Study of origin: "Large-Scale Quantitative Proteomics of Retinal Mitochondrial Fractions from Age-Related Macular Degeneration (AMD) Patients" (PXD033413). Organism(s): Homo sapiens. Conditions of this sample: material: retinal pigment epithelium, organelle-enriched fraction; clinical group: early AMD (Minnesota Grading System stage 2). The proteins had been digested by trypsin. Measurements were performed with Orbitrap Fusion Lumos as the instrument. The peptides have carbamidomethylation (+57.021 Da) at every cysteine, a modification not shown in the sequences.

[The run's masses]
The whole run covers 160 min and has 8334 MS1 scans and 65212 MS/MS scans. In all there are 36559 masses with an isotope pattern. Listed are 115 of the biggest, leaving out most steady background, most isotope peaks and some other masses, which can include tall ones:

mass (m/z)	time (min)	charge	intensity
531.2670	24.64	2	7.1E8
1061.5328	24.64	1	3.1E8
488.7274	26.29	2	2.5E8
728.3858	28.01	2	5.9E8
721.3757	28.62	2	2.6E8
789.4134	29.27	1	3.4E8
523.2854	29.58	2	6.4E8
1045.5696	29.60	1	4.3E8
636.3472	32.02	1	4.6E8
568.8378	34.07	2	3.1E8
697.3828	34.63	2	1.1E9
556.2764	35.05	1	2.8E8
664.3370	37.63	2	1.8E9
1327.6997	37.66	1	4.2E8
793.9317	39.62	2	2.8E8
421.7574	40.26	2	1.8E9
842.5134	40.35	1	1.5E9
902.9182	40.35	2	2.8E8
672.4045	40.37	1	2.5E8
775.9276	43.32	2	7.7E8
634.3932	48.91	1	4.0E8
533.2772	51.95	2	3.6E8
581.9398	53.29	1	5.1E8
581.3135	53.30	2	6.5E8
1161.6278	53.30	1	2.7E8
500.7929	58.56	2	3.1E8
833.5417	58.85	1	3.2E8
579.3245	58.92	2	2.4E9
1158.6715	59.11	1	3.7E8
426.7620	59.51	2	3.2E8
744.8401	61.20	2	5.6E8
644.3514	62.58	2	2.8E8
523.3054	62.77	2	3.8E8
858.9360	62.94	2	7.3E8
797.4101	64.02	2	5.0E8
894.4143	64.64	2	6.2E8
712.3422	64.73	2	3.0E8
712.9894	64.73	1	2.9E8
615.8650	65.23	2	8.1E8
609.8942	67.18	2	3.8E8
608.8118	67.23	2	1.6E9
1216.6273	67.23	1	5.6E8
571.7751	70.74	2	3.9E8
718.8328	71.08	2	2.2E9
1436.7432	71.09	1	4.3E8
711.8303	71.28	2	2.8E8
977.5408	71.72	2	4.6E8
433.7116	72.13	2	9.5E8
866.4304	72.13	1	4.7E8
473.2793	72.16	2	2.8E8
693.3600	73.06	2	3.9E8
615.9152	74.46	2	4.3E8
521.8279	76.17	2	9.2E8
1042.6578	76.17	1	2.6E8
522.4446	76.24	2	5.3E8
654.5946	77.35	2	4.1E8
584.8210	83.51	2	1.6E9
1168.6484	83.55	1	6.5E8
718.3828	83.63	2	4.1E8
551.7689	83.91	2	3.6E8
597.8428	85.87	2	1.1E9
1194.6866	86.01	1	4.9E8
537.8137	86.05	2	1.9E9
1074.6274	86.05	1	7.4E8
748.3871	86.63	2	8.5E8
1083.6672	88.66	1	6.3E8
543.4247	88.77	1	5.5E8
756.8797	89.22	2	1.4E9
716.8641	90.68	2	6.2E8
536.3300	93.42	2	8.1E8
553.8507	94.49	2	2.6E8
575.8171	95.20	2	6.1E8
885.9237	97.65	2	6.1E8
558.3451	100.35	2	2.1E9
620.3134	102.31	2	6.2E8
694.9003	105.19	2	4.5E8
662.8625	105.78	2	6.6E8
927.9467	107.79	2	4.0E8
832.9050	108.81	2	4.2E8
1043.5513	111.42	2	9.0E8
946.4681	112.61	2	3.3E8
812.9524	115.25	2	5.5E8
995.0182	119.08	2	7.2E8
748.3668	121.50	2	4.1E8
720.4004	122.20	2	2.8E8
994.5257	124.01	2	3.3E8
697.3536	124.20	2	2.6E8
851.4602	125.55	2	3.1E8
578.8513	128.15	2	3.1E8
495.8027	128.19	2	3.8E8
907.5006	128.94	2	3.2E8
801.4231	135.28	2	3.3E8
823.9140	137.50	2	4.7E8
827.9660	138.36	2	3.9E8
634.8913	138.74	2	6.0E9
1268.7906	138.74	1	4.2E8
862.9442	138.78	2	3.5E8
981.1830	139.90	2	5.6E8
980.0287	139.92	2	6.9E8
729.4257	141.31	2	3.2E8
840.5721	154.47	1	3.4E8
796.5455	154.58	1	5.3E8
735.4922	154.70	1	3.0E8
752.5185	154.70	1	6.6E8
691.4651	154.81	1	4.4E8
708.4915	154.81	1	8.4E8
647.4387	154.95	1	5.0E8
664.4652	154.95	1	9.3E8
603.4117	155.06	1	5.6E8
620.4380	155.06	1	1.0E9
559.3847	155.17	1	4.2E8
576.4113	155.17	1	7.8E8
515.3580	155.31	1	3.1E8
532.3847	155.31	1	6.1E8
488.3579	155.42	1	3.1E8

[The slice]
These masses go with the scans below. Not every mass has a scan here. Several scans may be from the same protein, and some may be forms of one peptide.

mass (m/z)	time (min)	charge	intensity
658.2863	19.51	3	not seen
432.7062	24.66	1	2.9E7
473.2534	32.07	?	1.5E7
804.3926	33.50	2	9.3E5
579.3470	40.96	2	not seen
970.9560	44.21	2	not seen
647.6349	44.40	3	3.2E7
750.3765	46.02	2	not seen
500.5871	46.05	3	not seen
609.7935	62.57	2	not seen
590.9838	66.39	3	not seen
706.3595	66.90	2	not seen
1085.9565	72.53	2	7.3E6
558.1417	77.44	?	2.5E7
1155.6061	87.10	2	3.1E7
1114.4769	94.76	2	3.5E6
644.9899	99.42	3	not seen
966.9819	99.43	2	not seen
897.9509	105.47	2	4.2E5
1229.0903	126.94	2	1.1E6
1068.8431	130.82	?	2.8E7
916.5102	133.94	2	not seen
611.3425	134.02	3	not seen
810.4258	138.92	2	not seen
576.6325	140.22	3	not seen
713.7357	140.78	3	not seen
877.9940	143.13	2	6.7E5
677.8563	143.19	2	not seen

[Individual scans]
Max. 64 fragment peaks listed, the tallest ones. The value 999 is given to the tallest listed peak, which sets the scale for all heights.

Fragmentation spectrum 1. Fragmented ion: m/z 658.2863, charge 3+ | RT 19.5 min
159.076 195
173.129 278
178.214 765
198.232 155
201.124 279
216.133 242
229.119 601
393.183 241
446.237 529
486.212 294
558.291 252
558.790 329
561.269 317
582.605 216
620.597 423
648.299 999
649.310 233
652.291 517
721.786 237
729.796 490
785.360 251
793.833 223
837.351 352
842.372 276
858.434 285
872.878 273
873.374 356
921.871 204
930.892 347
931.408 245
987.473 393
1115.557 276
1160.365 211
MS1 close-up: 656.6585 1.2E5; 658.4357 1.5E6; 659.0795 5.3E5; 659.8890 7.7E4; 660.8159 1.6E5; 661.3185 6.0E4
Sequence: IDASKNEEDEGHSN[Deamidated]SSPR
Chance of being right: 0.99
From: Heterogeneous nuclear ribonucleoprotein D0 (HNRNPD, Q14103)
Peak identities:
- internal AS, 159.076
- a2, 201.124
- internal SK, 216.133
- b2, 229.119
- y7 2+, 393.183
- y4, 446.237
- y9 2+, 486.212
- y5, 561.269
- y17 3+, 620.597
- y6, 648.299
- precursor-H2O 3+, 652.291
- y13 2+, 729.796
- y7, 785.360
- y14 2+, 793.833
- y15 2+, 837.351
- y8, 842.372
- y16 2+, 872.878
- y16 2+ M+1, 873.374
- y17-NH3 2+, 921.871

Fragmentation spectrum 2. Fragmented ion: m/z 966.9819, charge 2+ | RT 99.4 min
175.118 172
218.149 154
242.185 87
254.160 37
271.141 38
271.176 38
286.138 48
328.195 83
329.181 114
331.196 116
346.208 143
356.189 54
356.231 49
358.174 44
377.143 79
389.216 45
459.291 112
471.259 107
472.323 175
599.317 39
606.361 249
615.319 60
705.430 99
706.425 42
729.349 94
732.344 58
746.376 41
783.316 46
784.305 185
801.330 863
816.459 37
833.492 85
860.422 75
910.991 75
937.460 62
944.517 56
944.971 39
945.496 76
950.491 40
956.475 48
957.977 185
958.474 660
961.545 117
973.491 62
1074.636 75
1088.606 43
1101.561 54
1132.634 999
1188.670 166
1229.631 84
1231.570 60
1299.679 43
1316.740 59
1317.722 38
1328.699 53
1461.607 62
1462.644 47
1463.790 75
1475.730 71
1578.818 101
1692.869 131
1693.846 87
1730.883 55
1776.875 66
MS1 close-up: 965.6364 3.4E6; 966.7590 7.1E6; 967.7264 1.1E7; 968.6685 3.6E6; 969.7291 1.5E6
Sequence: RPSANCDPFSVTEALIR
Chance of being right: 0.90
From: Glutamine synthetase (GLUL, P15104)
Peak identities:
- y1, 175.118
- b2, 254.160
- y2-NH3, 271.176
- y4, 472.323
- b7-H2O, 783.316
- b7-NH3, 784.305
- b7, 801.330
- precursor-H2O 2+, 957.977
- precursor-NH3 2+, 958.474
- y10, 1132.634
- y16, 1776.875
Probably co-isolated: IKNDFQNLQQVFLQAK (2+, m/z 967.53): y2 218.149, b2 242.185, y3 346.208, b3 356.231, y4 459.291, b4 471.259, y5 606.361, y6 705.430, y7 833.492, b7 860.422, y8 961.545, y9 1074.636, b9 1101.561, y10 1188.670, b10 1229.631, b11 1328.699, y12 1463.790, y13 1578.818, y14 1692.869

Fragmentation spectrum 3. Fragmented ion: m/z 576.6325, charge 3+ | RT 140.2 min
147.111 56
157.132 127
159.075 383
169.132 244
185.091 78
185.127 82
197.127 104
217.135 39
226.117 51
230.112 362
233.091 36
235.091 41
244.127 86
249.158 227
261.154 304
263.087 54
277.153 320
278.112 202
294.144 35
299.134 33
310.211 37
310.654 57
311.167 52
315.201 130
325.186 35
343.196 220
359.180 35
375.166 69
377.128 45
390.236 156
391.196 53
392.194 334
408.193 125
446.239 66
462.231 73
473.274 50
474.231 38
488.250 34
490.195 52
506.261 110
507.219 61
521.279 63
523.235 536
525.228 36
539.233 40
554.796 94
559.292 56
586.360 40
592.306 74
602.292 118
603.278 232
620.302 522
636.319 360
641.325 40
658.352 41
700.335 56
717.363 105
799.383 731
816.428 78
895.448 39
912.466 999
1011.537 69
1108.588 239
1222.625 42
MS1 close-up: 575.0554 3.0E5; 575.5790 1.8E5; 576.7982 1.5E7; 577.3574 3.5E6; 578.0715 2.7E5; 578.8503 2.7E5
Sequence: SAAIYNPVIYIMMNK
Chance of being right: 0.99
From: Rhodopsin (RHO, P08100)
Peak identities:
- y1, 147.111
- internal AI-CO, 157.132
- b2, 159.075
- internal PV-CO, 169.132
- internal AI, 185.127
- internal PV, 197.127
- b3, 230.112
- internal MM-CO, 235.091
- y2-NH3, 244.127
- internal IY-CO, 249.158
- y2, 261.154
- internal MM, 263.087
- internal IY, 277.153
- internal YN, 278.112
- internal PVI, 310.211
- a4, 315.201
- b4-H2O, 325.186
- b4, 343.196
- y3-NH3, 375.166
- internal MMN, 377.128
- internal IYI, 390.236
- internal IYN, 391.196
- y3, 392.194
- internal YIM, 408.193
- internal AIYN, 462.231
- internal PVIY, 473.274
- internal YNPV, 474.231
- b5-H2O, 488.250
- b5, 506.261
- internal IYIM, 521.279
- y4, 523.235
- internal YIMM, 539.233
- y9 2+, 554.796
- internal PVIYI, 586.360
- a6, 592.306
- b6-H2O, 602.292
- b6-NH3, 603.278
- b6, 620.302
- y5, 636.319
- b7-NH3, 700.335
- b7, 717.363
- y6, 799.383
- b8, 816.428
- y7-NH3, 895.448
- y7, 912.466
- y8, 1011.537
- y9, 1108.588
- y10, 1222.625

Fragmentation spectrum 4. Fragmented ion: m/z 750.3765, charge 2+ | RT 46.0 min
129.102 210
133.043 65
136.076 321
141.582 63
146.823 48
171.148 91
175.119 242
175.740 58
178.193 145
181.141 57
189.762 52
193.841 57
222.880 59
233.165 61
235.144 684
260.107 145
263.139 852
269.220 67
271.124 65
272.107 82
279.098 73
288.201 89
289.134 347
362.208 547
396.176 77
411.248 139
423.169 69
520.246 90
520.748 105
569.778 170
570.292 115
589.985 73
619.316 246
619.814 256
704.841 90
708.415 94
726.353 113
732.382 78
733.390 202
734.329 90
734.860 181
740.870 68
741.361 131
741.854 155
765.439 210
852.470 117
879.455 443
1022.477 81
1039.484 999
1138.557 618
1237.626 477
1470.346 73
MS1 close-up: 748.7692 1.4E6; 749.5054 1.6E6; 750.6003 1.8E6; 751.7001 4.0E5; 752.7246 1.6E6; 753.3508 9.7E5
Sequence: YVVVCKPMSNFR
Chance of being right: 0.90
From: Rhodopsin (RHO, P08100)
Peak identities:
- imm(C(cam)), 133.043
- imm(Y), 136.076
- y1, 175.119
- a2, 235.144
- internal VC, 260.107
- b2, 263.139
- internal CK, 289.134
- b3, 362.208
- y8 2+, 520.246
- y8 2+ M+1, 520.748
- y9 2+, 569.778
- y10 2+, 619.316
- y10 2+ M+1, 619.814
- b6-NH3, 732.382
- y6-NH3, 734.329
- y7, 879.455
- y8, 1039.484
- y9, 1138.557
- y10, 1237.626

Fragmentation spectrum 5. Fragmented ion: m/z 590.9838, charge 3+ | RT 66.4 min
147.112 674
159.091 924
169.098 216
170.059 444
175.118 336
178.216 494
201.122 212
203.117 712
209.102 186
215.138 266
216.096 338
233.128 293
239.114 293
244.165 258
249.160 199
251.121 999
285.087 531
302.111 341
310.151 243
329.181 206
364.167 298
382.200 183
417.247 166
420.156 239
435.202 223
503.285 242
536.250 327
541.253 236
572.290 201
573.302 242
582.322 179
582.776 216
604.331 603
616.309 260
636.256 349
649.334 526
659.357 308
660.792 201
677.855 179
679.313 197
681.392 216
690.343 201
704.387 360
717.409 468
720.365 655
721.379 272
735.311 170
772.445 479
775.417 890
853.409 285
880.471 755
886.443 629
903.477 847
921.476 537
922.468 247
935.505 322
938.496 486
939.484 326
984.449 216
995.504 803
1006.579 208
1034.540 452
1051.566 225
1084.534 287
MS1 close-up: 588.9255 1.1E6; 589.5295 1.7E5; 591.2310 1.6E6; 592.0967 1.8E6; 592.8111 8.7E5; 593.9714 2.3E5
Sequence: GDVKPLAEQIAITAGCK
Chance of being right: 0.99
From: Liver carboxylesterase 1 (CES1, P23141)
Peak identities:
- y1, 147.112
- y3, 364.167
- y4, 435.202
- y5, 536.250
- y11-H2O 2+, 572.290
- y6, 649.334
- y13-NH3 2+, 677.855
- b7, 681.392
- b14 2+, 704.387
- y7, 720.365
- b9-NH3, 921.476
- b9, 938.496
- b10-NH3, 1034.540
- b10, 1051.566

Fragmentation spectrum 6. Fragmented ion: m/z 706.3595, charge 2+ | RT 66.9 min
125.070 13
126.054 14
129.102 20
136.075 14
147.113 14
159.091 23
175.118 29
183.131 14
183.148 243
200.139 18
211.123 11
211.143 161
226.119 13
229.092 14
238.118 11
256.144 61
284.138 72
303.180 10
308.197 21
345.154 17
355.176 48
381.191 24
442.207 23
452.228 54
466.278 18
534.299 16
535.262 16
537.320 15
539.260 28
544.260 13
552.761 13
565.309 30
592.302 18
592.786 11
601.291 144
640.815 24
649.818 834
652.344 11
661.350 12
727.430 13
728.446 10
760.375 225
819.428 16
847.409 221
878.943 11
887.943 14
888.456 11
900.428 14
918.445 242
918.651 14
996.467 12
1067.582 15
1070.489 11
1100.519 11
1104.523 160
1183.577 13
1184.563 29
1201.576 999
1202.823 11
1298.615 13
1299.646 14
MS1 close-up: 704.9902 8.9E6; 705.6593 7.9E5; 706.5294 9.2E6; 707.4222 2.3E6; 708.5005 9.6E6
Sequence: LPPWASPQTMQR
Chance of being right: 0.99
From: Lysosomal acid phosphatase (ACP2, P11117)
Peak identities:
- imm(W), 159.091
- y1, 175.118
- a2, 183.148
- b2, 211.143
- internal PQ, 226.119
- internal PW-CO, 256.144
- internal PW, 284.138
- y2, 303.180
- b3, 308.197
- internal WAS, 345.154
- internal PWA, 355.176
- internal PPW, 381.191
- internal PWAS, 442.207
- internal PPWA, 452.228
- y4, 535.262
- a5, 537.320
- internal PPWAS, 539.260
- y9 2+, 552.761
- b5, 565.309
- y10 2+, 601.291
- y11-H2O 2+, 640.815
- y11 2+, 649.818
- b6, 652.344
- y6, 760.375
- y7, 847.409
- y8-H2O, 900.428
- y8, 918.445
- y9, 1104.523
- y10-H2O, 1183.577
- y10, 1201.576

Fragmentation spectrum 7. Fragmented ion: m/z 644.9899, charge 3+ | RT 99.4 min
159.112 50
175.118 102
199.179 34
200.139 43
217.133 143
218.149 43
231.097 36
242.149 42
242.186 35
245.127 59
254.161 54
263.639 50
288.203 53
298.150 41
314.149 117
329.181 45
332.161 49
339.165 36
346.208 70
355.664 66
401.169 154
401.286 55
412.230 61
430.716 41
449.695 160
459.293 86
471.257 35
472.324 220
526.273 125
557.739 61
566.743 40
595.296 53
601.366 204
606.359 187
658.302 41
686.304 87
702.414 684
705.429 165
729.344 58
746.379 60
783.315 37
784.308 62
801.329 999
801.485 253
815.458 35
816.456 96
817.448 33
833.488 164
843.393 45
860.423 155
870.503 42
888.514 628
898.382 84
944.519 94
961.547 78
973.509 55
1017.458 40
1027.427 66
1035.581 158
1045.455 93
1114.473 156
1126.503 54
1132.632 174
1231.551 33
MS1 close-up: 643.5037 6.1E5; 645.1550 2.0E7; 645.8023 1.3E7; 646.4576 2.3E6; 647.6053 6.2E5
The same neutral mass as scan 2, in a different charge state and at about the same time. Recurring here: that scan's b2, b7, y1, y4 and y10.
Sequence: RPSANCDPFSVTEALIR
Chance of being right: 0.99
From: Glutamine synthetase (GLUL, P15104)
Peak identities:
- y1, 175.118
- internal PF-CO, 217.133
- internal TE, 231.097
- internal PF, 245.127
- b2, 254.161
- b5 2+, 263.639
- y2, 288.203
- internal PFS-H2O, 314.149
- internal PFS, 332.161
- b7 2+, 401.169
- y3, 401.286
- b4, 412.230
- b8 2+, 449.695
- y4, 472.324
- b5, 526.273
- b10-H2O 2+, 557.739
- b10 2+, 566.743
- y5, 601.366
- b6, 686.304
- y6, 702.414
- b7-H2O, 783.315
- b7-NH3, 784.308
- b7, 801.329
- y7, 801.485
- y8-H2O, 870.503
- y8, 888.514
- b8, 898.382
- a9, 1017.458
- y9, 1035.581
- b9, 1045.455
- b10-H2O, 1114.473
- y10, 1132.632
- b11, 1231.551
Probably co-isolated: IKNDFQNLQQVFLQAK (3+, m/z 645.35): y2 218.149, b2 242.186, y3 346.208, y4 459.293, b4 471.257, y5 606.359, y6 705.429, b6 746.379, y7 833.488, b7 860.423, y8 961.547, b8 973.509

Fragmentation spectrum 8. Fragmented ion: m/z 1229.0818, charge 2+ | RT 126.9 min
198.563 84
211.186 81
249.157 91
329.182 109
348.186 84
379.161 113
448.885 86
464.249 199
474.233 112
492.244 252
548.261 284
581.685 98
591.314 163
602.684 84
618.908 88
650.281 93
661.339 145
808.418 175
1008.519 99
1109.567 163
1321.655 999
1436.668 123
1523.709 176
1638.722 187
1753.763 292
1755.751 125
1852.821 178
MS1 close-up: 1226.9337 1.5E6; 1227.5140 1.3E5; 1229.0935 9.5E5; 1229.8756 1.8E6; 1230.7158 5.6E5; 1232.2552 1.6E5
Sequence: LSGAYLVDDSDPDTSLFINVCR
Chance of being right: 0.99
From: Cation-independent mannose-6-phosphate receptor (IGF2R, P11717)
Peak identities:
- b4, 329.182
- internal SGAY, 379.161
- a5, 464.249
- b5-H2O, 474.233
- b5, 492.244
- y4, 548.261
- y5, 661.339
- y6, 808.418
- y8, 1008.519
- y9, 1109.567
- y11, 1321.655
- y12, 1436.668
- y13, 1523.709
- y14, 1638.722
- y15, 1753.763
- y16, 1852.821

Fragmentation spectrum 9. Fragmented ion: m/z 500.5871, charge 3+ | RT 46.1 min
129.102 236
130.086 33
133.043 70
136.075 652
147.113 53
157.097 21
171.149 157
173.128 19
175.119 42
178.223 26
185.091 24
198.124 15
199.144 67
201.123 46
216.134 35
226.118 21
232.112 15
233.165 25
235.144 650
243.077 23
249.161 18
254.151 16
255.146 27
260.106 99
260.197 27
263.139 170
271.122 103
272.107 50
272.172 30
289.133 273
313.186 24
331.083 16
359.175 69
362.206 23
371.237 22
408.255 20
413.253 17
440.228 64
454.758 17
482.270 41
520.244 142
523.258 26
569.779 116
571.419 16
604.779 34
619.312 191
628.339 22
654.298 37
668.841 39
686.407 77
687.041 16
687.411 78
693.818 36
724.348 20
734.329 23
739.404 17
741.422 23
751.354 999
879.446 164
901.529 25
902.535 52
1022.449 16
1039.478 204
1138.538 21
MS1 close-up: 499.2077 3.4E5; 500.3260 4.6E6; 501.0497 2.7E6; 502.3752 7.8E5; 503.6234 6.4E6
Same neutral mass as scan 4, at another charge and at about the same time. Shared peaks include scan 4's b3, y1, y7, y8, y8 2+, y9, y9 2+ and y10 2+.
Sequence: YVVVCKPMSNFR
Chance of being right: 0.99
From: Rhodopsin (RHO, P08100)
Peak identities:
- imm(C(cam)), 133.043
- imm(Y), 136.075
- internal VV-CO, 171.149
- y1, 175.119
- internal VV, 199.144
- internal VC-CO, 232.112
- a2, 235.144
- internal VC, 260.106
- b2, 263.139
- internal CK, 289.133
- internal VVC, 359.175
- b3, 362.206
- y7 2+, 440.228
- y8 2+, 520.244
- y4, 523.258
- y9 2+, 569.779
- y10 2+, 619.312
- y5, 654.298
- y11 2+, 668.841
- y6-NH3, 734.329
- y6, 751.354
- y7, 879.446
- y8-NH3, 1022.449
- y8, 1039.478
- y9, 1138.538

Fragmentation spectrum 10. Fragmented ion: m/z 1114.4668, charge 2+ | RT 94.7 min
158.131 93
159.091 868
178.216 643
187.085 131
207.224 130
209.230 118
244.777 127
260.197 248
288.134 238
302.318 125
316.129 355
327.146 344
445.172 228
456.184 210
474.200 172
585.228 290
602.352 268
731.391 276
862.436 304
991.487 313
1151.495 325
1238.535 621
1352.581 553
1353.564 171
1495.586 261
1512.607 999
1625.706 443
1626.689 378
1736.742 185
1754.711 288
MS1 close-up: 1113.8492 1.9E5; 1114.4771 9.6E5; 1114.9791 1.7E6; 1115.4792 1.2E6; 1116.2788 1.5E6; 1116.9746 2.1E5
Sequence: GTWEELCNSCEMENEVLK
Chance of being right: 0.99
From: Fatty acid CoA ligase Acsl3 (ACSL3, O95573)
Peak identities:
- imm(W), 159.091
- y2, 260.197
- internal TW, 288.134
- internal WE, 316.129
- b3-H2O, 327.146
- internal WEE, 445.172
- b4-H2O, 456.184
- b4, 474.200
- b5-H2O, 585.228
- y5, 602.352
- y6, 731.391
- y7, 862.436
- y8, 991.487
- y9, 1151.495
- y10, 1238.535
- y11, 1352.581
- y12-NH3, 1495.586
- y12, 1512.607
- y13, 1625.706
- y14-H2O, 1736.742
- y14, 1754.711

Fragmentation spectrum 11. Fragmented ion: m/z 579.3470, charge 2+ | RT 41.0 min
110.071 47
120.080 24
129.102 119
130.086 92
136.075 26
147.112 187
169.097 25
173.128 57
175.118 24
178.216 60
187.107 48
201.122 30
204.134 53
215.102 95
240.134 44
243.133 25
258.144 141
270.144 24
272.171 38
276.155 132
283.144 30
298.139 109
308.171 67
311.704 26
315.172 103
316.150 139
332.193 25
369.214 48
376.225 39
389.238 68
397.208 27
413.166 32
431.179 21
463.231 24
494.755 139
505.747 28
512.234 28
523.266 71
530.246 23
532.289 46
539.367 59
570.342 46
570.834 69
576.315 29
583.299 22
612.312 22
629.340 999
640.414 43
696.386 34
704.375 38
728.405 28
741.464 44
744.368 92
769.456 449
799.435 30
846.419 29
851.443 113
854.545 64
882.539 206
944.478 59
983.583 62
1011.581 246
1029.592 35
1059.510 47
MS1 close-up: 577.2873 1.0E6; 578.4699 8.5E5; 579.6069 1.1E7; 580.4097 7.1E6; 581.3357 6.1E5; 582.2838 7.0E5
Sequence: RLIGVTEIEK
Chance of being right: 0.99
From: 1-acyl-sn-glycerol-3-phosphate acyltransferase gamma (AGPAT3, Q9NRZ7)
Peak identities:
- y1-H2O, 129.102
- y1-NH3, 130.086
- y1, 147.112
- y2-H2O, 258.144
- y2, 276.155
- b6-H2O 2+, 311.704
- b7-H2O 2+, 376.225
- y3, 389.238
- b5, 539.367
- precursor-H2O 2+, 570.342
- precursor-NH3 2+, 570.834
- b6, 640.414
- a7, 741.464
- b7, 769.456
- a8, 854.545
- b8, 882.539
- y9-H2O, 983.583
- b9, 1011.581

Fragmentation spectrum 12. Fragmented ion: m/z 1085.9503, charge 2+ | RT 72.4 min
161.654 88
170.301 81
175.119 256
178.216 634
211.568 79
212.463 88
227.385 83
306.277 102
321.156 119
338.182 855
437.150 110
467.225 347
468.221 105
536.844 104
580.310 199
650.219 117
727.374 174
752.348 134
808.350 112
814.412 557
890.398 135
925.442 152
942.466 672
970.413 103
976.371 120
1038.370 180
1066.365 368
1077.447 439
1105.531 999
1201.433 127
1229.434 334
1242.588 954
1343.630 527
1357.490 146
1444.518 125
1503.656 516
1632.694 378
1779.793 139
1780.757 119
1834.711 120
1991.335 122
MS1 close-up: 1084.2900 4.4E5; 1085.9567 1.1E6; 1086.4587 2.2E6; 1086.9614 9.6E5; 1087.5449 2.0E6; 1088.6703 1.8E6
Sequence: GSSCFECTHYQSFLEYR
Chance of being right: 0.99
From: Catechol O-methyltransferase (COMT, P21964)
Peak identities:
- y1, 175.119
- y2-NH3, 321.156
- y2, 338.182
- internal CFE, 437.150
- y3, 467.225
- y4, 580.310
- b6-H2O, 650.219
- y5, 727.374
- y11 2+, 752.348
- y12-NH3 2+, 808.350
- y6, 814.412
- y13 2+, 890.398
- y7-NH3, 925.442
- y7, 942.466
- y14 2+, 970.413
- a9, 1038.370
- b9, 1066.365
- precursor-NH3 2+, 1077.447
- y8, 1105.531
- a10, 1201.433
- b10, 1229.434
- y9, 1242.588
- y10, 1343.630
- b11, 1357.490
- b12, 1444.518
- y11, 1503.656
- y12, 1632.694
- y13, 1779.793

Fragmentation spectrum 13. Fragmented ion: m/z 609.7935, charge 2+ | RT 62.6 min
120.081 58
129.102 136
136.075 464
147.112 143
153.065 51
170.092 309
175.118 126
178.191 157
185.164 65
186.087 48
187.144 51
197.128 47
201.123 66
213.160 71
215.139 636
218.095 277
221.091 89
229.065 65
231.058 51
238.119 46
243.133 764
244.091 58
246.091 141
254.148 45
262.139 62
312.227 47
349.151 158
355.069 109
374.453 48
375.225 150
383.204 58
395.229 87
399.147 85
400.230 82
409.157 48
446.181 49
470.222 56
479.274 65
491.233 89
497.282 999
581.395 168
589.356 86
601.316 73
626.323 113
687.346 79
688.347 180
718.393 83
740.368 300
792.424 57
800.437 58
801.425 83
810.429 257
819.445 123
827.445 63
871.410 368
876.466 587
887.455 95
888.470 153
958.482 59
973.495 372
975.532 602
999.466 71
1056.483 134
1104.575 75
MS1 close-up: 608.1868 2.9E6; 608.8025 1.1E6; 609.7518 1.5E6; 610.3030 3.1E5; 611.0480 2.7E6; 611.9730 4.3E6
Sequence: NMYSTNIFTK
Chance of being right: 0.90
From: Arylsulfatase B (ARSB, P15848)
Peak identities:
- imm(F), 120.081
- y1-H2O, 129.102
- imm(Y), 136.075
- y1, 147.112
- a2, 218.095
- b2-NH3, 229.065
- b2, 246.091
- y3, 395.229
- b3, 409.157
- y7-H2O, 792.424
- y7, 810.429
- y8, 973.495

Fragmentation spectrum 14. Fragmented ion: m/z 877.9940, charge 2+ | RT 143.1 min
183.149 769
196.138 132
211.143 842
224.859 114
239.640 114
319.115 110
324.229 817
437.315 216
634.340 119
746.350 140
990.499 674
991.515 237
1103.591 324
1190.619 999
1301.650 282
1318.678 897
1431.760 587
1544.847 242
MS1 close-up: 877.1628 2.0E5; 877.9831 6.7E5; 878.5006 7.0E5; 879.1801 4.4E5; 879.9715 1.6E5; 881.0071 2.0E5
Sequence: PILLQSLLNEMNTLR
Chance of being right: 0.99
From: Bestrophin-1 (BEST1, O76090)
Peak identities:
- a2, 183.149
- b2, 211.143
- b3, 324.229
- b4, 437.315
- y5, 634.340
- y6-NH3, 746.350
- y8, 990.499
- y9, 1103.591
- y10, 1190.619
- y11-NH3, 1301.650
- y11, 1318.678
- y12, 1431.760
- y13, 1544.847

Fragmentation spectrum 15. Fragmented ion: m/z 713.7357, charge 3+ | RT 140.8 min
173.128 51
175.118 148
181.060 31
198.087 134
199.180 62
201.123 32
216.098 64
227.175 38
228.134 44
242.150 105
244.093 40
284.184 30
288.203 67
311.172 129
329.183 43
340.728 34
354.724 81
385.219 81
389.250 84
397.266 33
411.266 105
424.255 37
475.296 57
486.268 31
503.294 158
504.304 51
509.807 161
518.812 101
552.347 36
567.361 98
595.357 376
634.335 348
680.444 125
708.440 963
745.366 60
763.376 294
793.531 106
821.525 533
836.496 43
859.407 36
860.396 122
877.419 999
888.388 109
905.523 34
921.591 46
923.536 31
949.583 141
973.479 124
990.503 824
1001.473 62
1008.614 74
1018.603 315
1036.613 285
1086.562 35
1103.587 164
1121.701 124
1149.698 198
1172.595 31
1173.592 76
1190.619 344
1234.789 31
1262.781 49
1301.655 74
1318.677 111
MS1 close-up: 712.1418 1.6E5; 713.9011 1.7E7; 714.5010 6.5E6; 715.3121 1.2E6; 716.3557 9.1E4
Compared with scan 14, this peptide measures about 384.21 Da heavier. Recurring here: that scan's y5, y8, y9, y10 and y11. Moved by the same mass: that scan's b2 to 595.357 (b5 here), b3 to 708.440 (b6 here), b4 to 821.525 (b7 here).
Sequence: IRDPILLQSLLNEMNTLR
Chance of being right: 0.99
From: Bestrophin-1 (BEST1, O76090)
Peak identities:
- internal SL-CO, 173.128
- y1, 175.118
- internal QS-H2O, 198.087
- internal IL-CO, 199.180
- internal SL, 201.123
- internal QS, 216.098
- internal IL, 227.175
- internal LN, 228.134
- internal LQ, 242.150
- internal NE, 244.093
- y2, 288.203
- internal LQS-H2O, 311.172
- internal LQS, 329.183
- b6 2+, 354.724
- b3, 385.219
- y3, 389.250
- b7 2+, 411.266
- b8 2+, 475.296
- y4-NH3, 486.268
- y4, 503.294
- b9-H2O 2+, 509.807
- b9 2+, 518.812
- a5, 567.361
- b5, 595.357
- y5, 634.335
- a6, 680.444
- b6, 708.440
- y6-H2O, 745.366
- y6, 763.376
- a7, 793.531
- b7, 821.525
- y7-H2O, 859.407
- y7-NH3, 860.396
- y7, 877.419
- a8, 921.591
- b8, 949.583
- y8-NH3, 973.479
- y8, 990.503
- a9, 1008.614
- b9-H2O, 1018.603
- b9, 1036.613
- y9-NH3, 1086.562
- y9, 1103.587
- a10, 1121.701
- b10, 1149.698
- y10-NH3, 1173.592
- y10, 1190.619
- a11, 1234.789
- b11, 1262.781
- y11-NH3, 1301.655
- y11, 1318.677

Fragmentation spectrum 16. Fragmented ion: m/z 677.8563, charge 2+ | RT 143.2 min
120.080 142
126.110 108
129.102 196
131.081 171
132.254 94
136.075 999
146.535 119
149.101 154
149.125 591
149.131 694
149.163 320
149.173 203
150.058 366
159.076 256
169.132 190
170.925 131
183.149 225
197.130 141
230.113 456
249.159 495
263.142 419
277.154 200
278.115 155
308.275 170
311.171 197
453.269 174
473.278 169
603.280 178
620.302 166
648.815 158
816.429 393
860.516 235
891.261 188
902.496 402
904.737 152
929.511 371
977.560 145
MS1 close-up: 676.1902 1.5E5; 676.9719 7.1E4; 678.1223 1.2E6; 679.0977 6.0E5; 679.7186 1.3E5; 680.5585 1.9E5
Relative to scan 3, this peptide measures about 373.18 Da lighter. The peaks in common include scan 3's b2, b3, b6 and b8. Shifted by that mass: scan 3's y4 to 150.058 (y1 here), y5 to 263.142 (y2 here).
Sequence: SAAIYNPVIYIM
Chance of being right: 0.99
From: Rhodopsin (RHO, P08100)
Peak identities:
- a2, 131.081
- imm(Y), 136.075
- y1, 150.058
- b2, 159.076
- b3, 230.113
- y2, 263.142
- internal NPV, 311.171
- b6-NH3, 603.280
- b6, 620.302
- b8, 816.429
- b9, 929.511

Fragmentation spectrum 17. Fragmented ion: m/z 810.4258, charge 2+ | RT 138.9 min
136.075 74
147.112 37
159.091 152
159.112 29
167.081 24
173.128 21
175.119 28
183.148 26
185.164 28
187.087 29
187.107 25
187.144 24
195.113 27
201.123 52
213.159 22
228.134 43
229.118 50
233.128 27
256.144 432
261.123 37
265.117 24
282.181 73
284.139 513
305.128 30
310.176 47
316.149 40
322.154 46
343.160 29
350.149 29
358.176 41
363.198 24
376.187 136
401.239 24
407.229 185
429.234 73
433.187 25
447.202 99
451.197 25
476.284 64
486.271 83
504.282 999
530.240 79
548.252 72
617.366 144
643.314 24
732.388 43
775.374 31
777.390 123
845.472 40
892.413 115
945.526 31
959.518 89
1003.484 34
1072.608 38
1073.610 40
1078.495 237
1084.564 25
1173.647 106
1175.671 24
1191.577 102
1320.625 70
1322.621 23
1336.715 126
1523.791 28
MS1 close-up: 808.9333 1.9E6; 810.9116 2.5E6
Sequence: PWYTINLDLPPYK
Chance of being right: 0.99
From: Acid ceramidase (ASAH1, Q13510)
Peak identities:
- imm(Y), 136.075
- y1, 147.112
- imm(W), 159.091
- internal PP, 195.113
- internal LD-CO, 201.123
- internal IN, 228.134
- internal LD, 229.118
- internal PY-CO, 233.128
- a2, 256.144
- internal PY, 261.123
- internal YT, 265.117
- b2, 284.139
- y2, 310.176
- internal WY-CO, 322.154
- internal NLD, 343.160
- internal WY, 350.149
- internal PPY, 358.176
- y3, 407.229
- internal WYT-H2O, 433.187
- b3, 447.202
- internal WYT, 451.197
- y4-H2O, 486.271
- y4, 504.282
- b4-H2O, 530.240
- b4, 548.252
- y5, 617.366
- b5-H2O, 643.314
- y6, 732.388
- b6, 775.374
- y7, 845.472
- y8, 959.518
- b8, 1003.484
- y9, 1072.608
- y9 M+1, 1073.610
- y10, 1173.647
- y11, 1336.715

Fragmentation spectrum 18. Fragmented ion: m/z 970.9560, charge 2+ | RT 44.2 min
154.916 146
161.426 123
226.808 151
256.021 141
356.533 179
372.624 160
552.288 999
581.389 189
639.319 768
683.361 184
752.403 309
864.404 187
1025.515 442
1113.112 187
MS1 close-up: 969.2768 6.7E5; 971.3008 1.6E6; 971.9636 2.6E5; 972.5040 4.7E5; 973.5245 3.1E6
Sequence: VNNGGCSNLCLLSPGGGHK
Chance of being right: 0.90
From: Prolow-density lipoprotein receptor-related protein 1 (LRP1, Q07954)
Peak identities:
- y6, 552.288
- y7, 639.319
- y8, 752.403
- y17 2+, 864.404
- y10, 1025.515

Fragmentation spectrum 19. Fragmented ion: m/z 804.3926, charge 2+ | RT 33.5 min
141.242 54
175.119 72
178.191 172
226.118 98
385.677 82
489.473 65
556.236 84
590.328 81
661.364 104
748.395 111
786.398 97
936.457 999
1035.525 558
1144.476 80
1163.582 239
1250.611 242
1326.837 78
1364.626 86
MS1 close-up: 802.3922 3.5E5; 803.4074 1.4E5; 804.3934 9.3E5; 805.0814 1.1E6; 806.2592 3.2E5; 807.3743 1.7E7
Sequence: ATANSQVMGSANSTLR
Chance of being right: 0.99
From: G-protein coupled receptor family C group 5 member C (GPRC5C, Q9NQ84)
Peak identities:
- y1, 175.119
- b3-H2O, 226.118
- b6-NH3, 556.236
- y5, 590.328
- y6, 661.364
- y7, 748.395
- y9, 936.457
- y10, 1035.525
- y11, 1163.582
- y12, 1250.611

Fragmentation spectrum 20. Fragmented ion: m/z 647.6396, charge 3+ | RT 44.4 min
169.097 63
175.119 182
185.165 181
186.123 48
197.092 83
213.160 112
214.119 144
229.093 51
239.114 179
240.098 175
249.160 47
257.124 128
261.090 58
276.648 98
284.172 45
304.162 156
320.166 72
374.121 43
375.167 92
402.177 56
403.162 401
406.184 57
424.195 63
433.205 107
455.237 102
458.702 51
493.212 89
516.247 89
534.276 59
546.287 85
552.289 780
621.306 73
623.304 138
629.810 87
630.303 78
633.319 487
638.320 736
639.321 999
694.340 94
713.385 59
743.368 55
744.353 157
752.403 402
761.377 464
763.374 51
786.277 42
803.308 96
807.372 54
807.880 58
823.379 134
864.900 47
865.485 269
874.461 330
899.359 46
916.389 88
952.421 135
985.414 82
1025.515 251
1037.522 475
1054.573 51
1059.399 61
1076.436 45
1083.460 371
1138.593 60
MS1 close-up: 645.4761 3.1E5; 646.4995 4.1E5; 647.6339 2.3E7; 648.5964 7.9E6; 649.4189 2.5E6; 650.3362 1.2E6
Same neutral mass as scan 18, in a different charge state and at about the same time. Shared peaks include that scan's y6, y7, y8 and y10.
Sequence: VNNGGCSNLCLLSPGGGHK
Chance of being right: 0.99
From: Prolow-density lipoprotein receptor-related protein 1 (LRP1, Q07954)
Peak identities:
- a2, 186.123
- b2-NH3, 197.092
- b2, 214.119
- internal NGG, 229.093
- y6 2+, 276.648
- y2, 284.172
- y7 2+, 320.166
- internal PGGGH, 406.184
- b5-H2O, 424.195
- y5, 455.237
- y6, 552.289
- y7-H2O, 621.306
- y7, 639.321
- y8, 752.403
- b8-NH3, 786.277
- b8, 803.308
- y16 2+, 807.372
- y16 2+ M+1, 807.880
- y9, 865.485
- b9-NH3, 899.359
- b9, 916.389
- y10, 1025.515
- b10-NH3, 1059.399
- b10, 1076.436
- y11, 1138.593
Probably co-isolated: QQYLQSIEER (2+, m/z 647.32): y1 175.119, b2 257.124, y2 304.162, y3 433.205, y4 546.287, y5 633.319, y6 761.377, y7 874.461, y8 1037.522

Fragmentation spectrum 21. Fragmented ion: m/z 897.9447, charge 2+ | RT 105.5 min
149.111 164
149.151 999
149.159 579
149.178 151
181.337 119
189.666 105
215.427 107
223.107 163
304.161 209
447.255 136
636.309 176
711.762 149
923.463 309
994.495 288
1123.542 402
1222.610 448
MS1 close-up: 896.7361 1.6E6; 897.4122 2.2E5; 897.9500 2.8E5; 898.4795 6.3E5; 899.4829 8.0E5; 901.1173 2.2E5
Sequence: SGLSEVVEASSLSWSTR
Chance of being right: 0.90
From: Vesicle transport protein SFT2B (SFT2D2, O95562)
Peak identities:
- y5, 636.309
- y8, 923.463
- y9, 994.495
- y10, 1123.542
- y11, 1222.610

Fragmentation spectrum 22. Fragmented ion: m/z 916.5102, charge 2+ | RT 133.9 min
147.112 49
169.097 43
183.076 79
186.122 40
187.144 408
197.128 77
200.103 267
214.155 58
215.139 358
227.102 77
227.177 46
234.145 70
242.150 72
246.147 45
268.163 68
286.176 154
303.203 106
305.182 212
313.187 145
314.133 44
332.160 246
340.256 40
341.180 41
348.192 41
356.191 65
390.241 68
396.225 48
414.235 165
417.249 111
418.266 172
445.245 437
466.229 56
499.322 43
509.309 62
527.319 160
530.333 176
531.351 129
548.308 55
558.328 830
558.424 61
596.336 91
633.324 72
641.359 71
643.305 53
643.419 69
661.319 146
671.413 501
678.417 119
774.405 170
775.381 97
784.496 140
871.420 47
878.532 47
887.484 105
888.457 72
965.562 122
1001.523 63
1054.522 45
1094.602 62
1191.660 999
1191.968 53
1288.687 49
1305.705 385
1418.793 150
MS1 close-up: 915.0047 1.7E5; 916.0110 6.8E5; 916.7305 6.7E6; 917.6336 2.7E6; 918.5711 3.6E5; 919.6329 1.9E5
Sequence: TLAQLNPESSLFIIASK
Chance of being right: 0.99
From: Glucose-6-phosphate isomerase (GPI, P06744)
Peak identities:
- y1, 147.112
- a2, 187.144
- b2-H2O, 197.128
- internal AQ, 200.103
- internal QL-CO, 214.155
- b2, 215.139
- internal PE, 227.102
- internal II, 227.177
- y2, 234.145
- internal QL, 242.150
- b3-H2O, 268.163
- b3, 286.176
- y3, 305.182
- internal LAQ, 313.187
- internal PES, 314.133
- internal SLF, 348.192
- internal QLN, 356.191
- b4-H2O, 396.225
- b4, 414.235
- y4, 418.266
- a5, 499.322
- b5-H2O, 509.309
- b5, 527.319
- y5, 531.351
- y11 2+, 596.336
- b6, 641.359
- internal PESSLF, 661.319
- y6, 678.417
- y8, 878.532
- y9, 965.562
- y10, 1094.602
- y11, 1191.660
- y12-NH3, 1288.687
- y12, 1305.705
- y13, 1418.793

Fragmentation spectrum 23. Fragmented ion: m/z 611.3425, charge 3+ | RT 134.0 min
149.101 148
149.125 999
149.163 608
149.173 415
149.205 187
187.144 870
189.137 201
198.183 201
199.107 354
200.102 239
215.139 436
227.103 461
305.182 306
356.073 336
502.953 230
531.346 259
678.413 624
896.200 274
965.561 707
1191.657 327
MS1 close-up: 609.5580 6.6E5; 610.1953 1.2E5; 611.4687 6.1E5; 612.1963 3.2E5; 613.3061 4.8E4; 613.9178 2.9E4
Same neutral mass as scan 22, at another charge and at about the same time. Recurring here: scan 22's b2, y3, y5, y6, y9 and y11.
Sequence: TLAQLNPESSLFIIASK
Chance of being right: 0.90
From: Glucose-6-phosphate isomerase (GPI, P06744)
Peak identities:
- a2, 187.144
- internal PE-CO, 199.107
- internal AQ, 200.102
- b2, 215.139
- internal PE, 227.103
- y3, 305.182
- y5, 531.346
- y6, 678.413
- y9, 965.561
- y11, 1191.657

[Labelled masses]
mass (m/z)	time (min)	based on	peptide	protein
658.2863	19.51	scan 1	IDASKNEEDEGHSN[Deamidated]SSPR	HNRNPD
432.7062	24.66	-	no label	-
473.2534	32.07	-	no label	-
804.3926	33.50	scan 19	ATANSQVMGSANSTLR	GPRC5C
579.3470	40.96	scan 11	RLIGVTEIEK	AGPAT3
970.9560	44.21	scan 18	VNNGGCSNLCLLSPGGGHK	LRP1
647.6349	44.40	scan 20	VNNGGCSNLCLLSPGGGHK	LRP1
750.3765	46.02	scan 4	YVVVCKPMSNFR	RHO
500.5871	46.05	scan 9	YVVVCKPMSNFR	RHO
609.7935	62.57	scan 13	NMYSTNIFTK	ARSB
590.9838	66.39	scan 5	GDVKPLAEQIAITAGCK	CES1
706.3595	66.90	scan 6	LPPWASPQTMQR	ACP2
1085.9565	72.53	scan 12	GSSCFECTHYQSFLEYR	COMT
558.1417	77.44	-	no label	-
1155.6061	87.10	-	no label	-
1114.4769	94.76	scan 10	GTWEELCNSCEMENEVLK	ACSL3
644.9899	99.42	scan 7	RPSANCDPFSVTEALIR	GLUL
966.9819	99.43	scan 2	RPSANCDPFSVTEALIR	GLUL
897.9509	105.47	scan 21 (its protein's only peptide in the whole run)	SGLSEVVEASSLSWSTR	SFT2D2 (rests on one peptide)
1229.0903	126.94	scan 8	LSGAYLVDDSDPDTSLFINVCR	IGF2R
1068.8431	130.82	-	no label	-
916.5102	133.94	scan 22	TLAQLNPESSLFIIASK	GPI
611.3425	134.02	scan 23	TLAQLNPESSLFIIASK	GPI
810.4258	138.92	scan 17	PWYTINLDLPPYK	ASAH1
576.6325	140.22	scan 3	SAAIYNPVIYIMMNK	RHO
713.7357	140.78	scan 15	IRDPILLQSLLNEMNTLR	BEST1
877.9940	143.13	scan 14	PILLQSLLNEMNTLR	BEST1
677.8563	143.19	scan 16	SAAIYNPVIYIM	RHO

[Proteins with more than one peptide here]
- Scans 3, 4, 9 and 16: 3 peptides of Rhodopsin (RHO, P08100). These scans cover residues 136-147 and 297-311 of its 348 residues.
- Scans 14 and 15: 2 peptides of Bestrophin-1 (BEST1, O76090). These scans cover residues 201-218 of its 585 residues.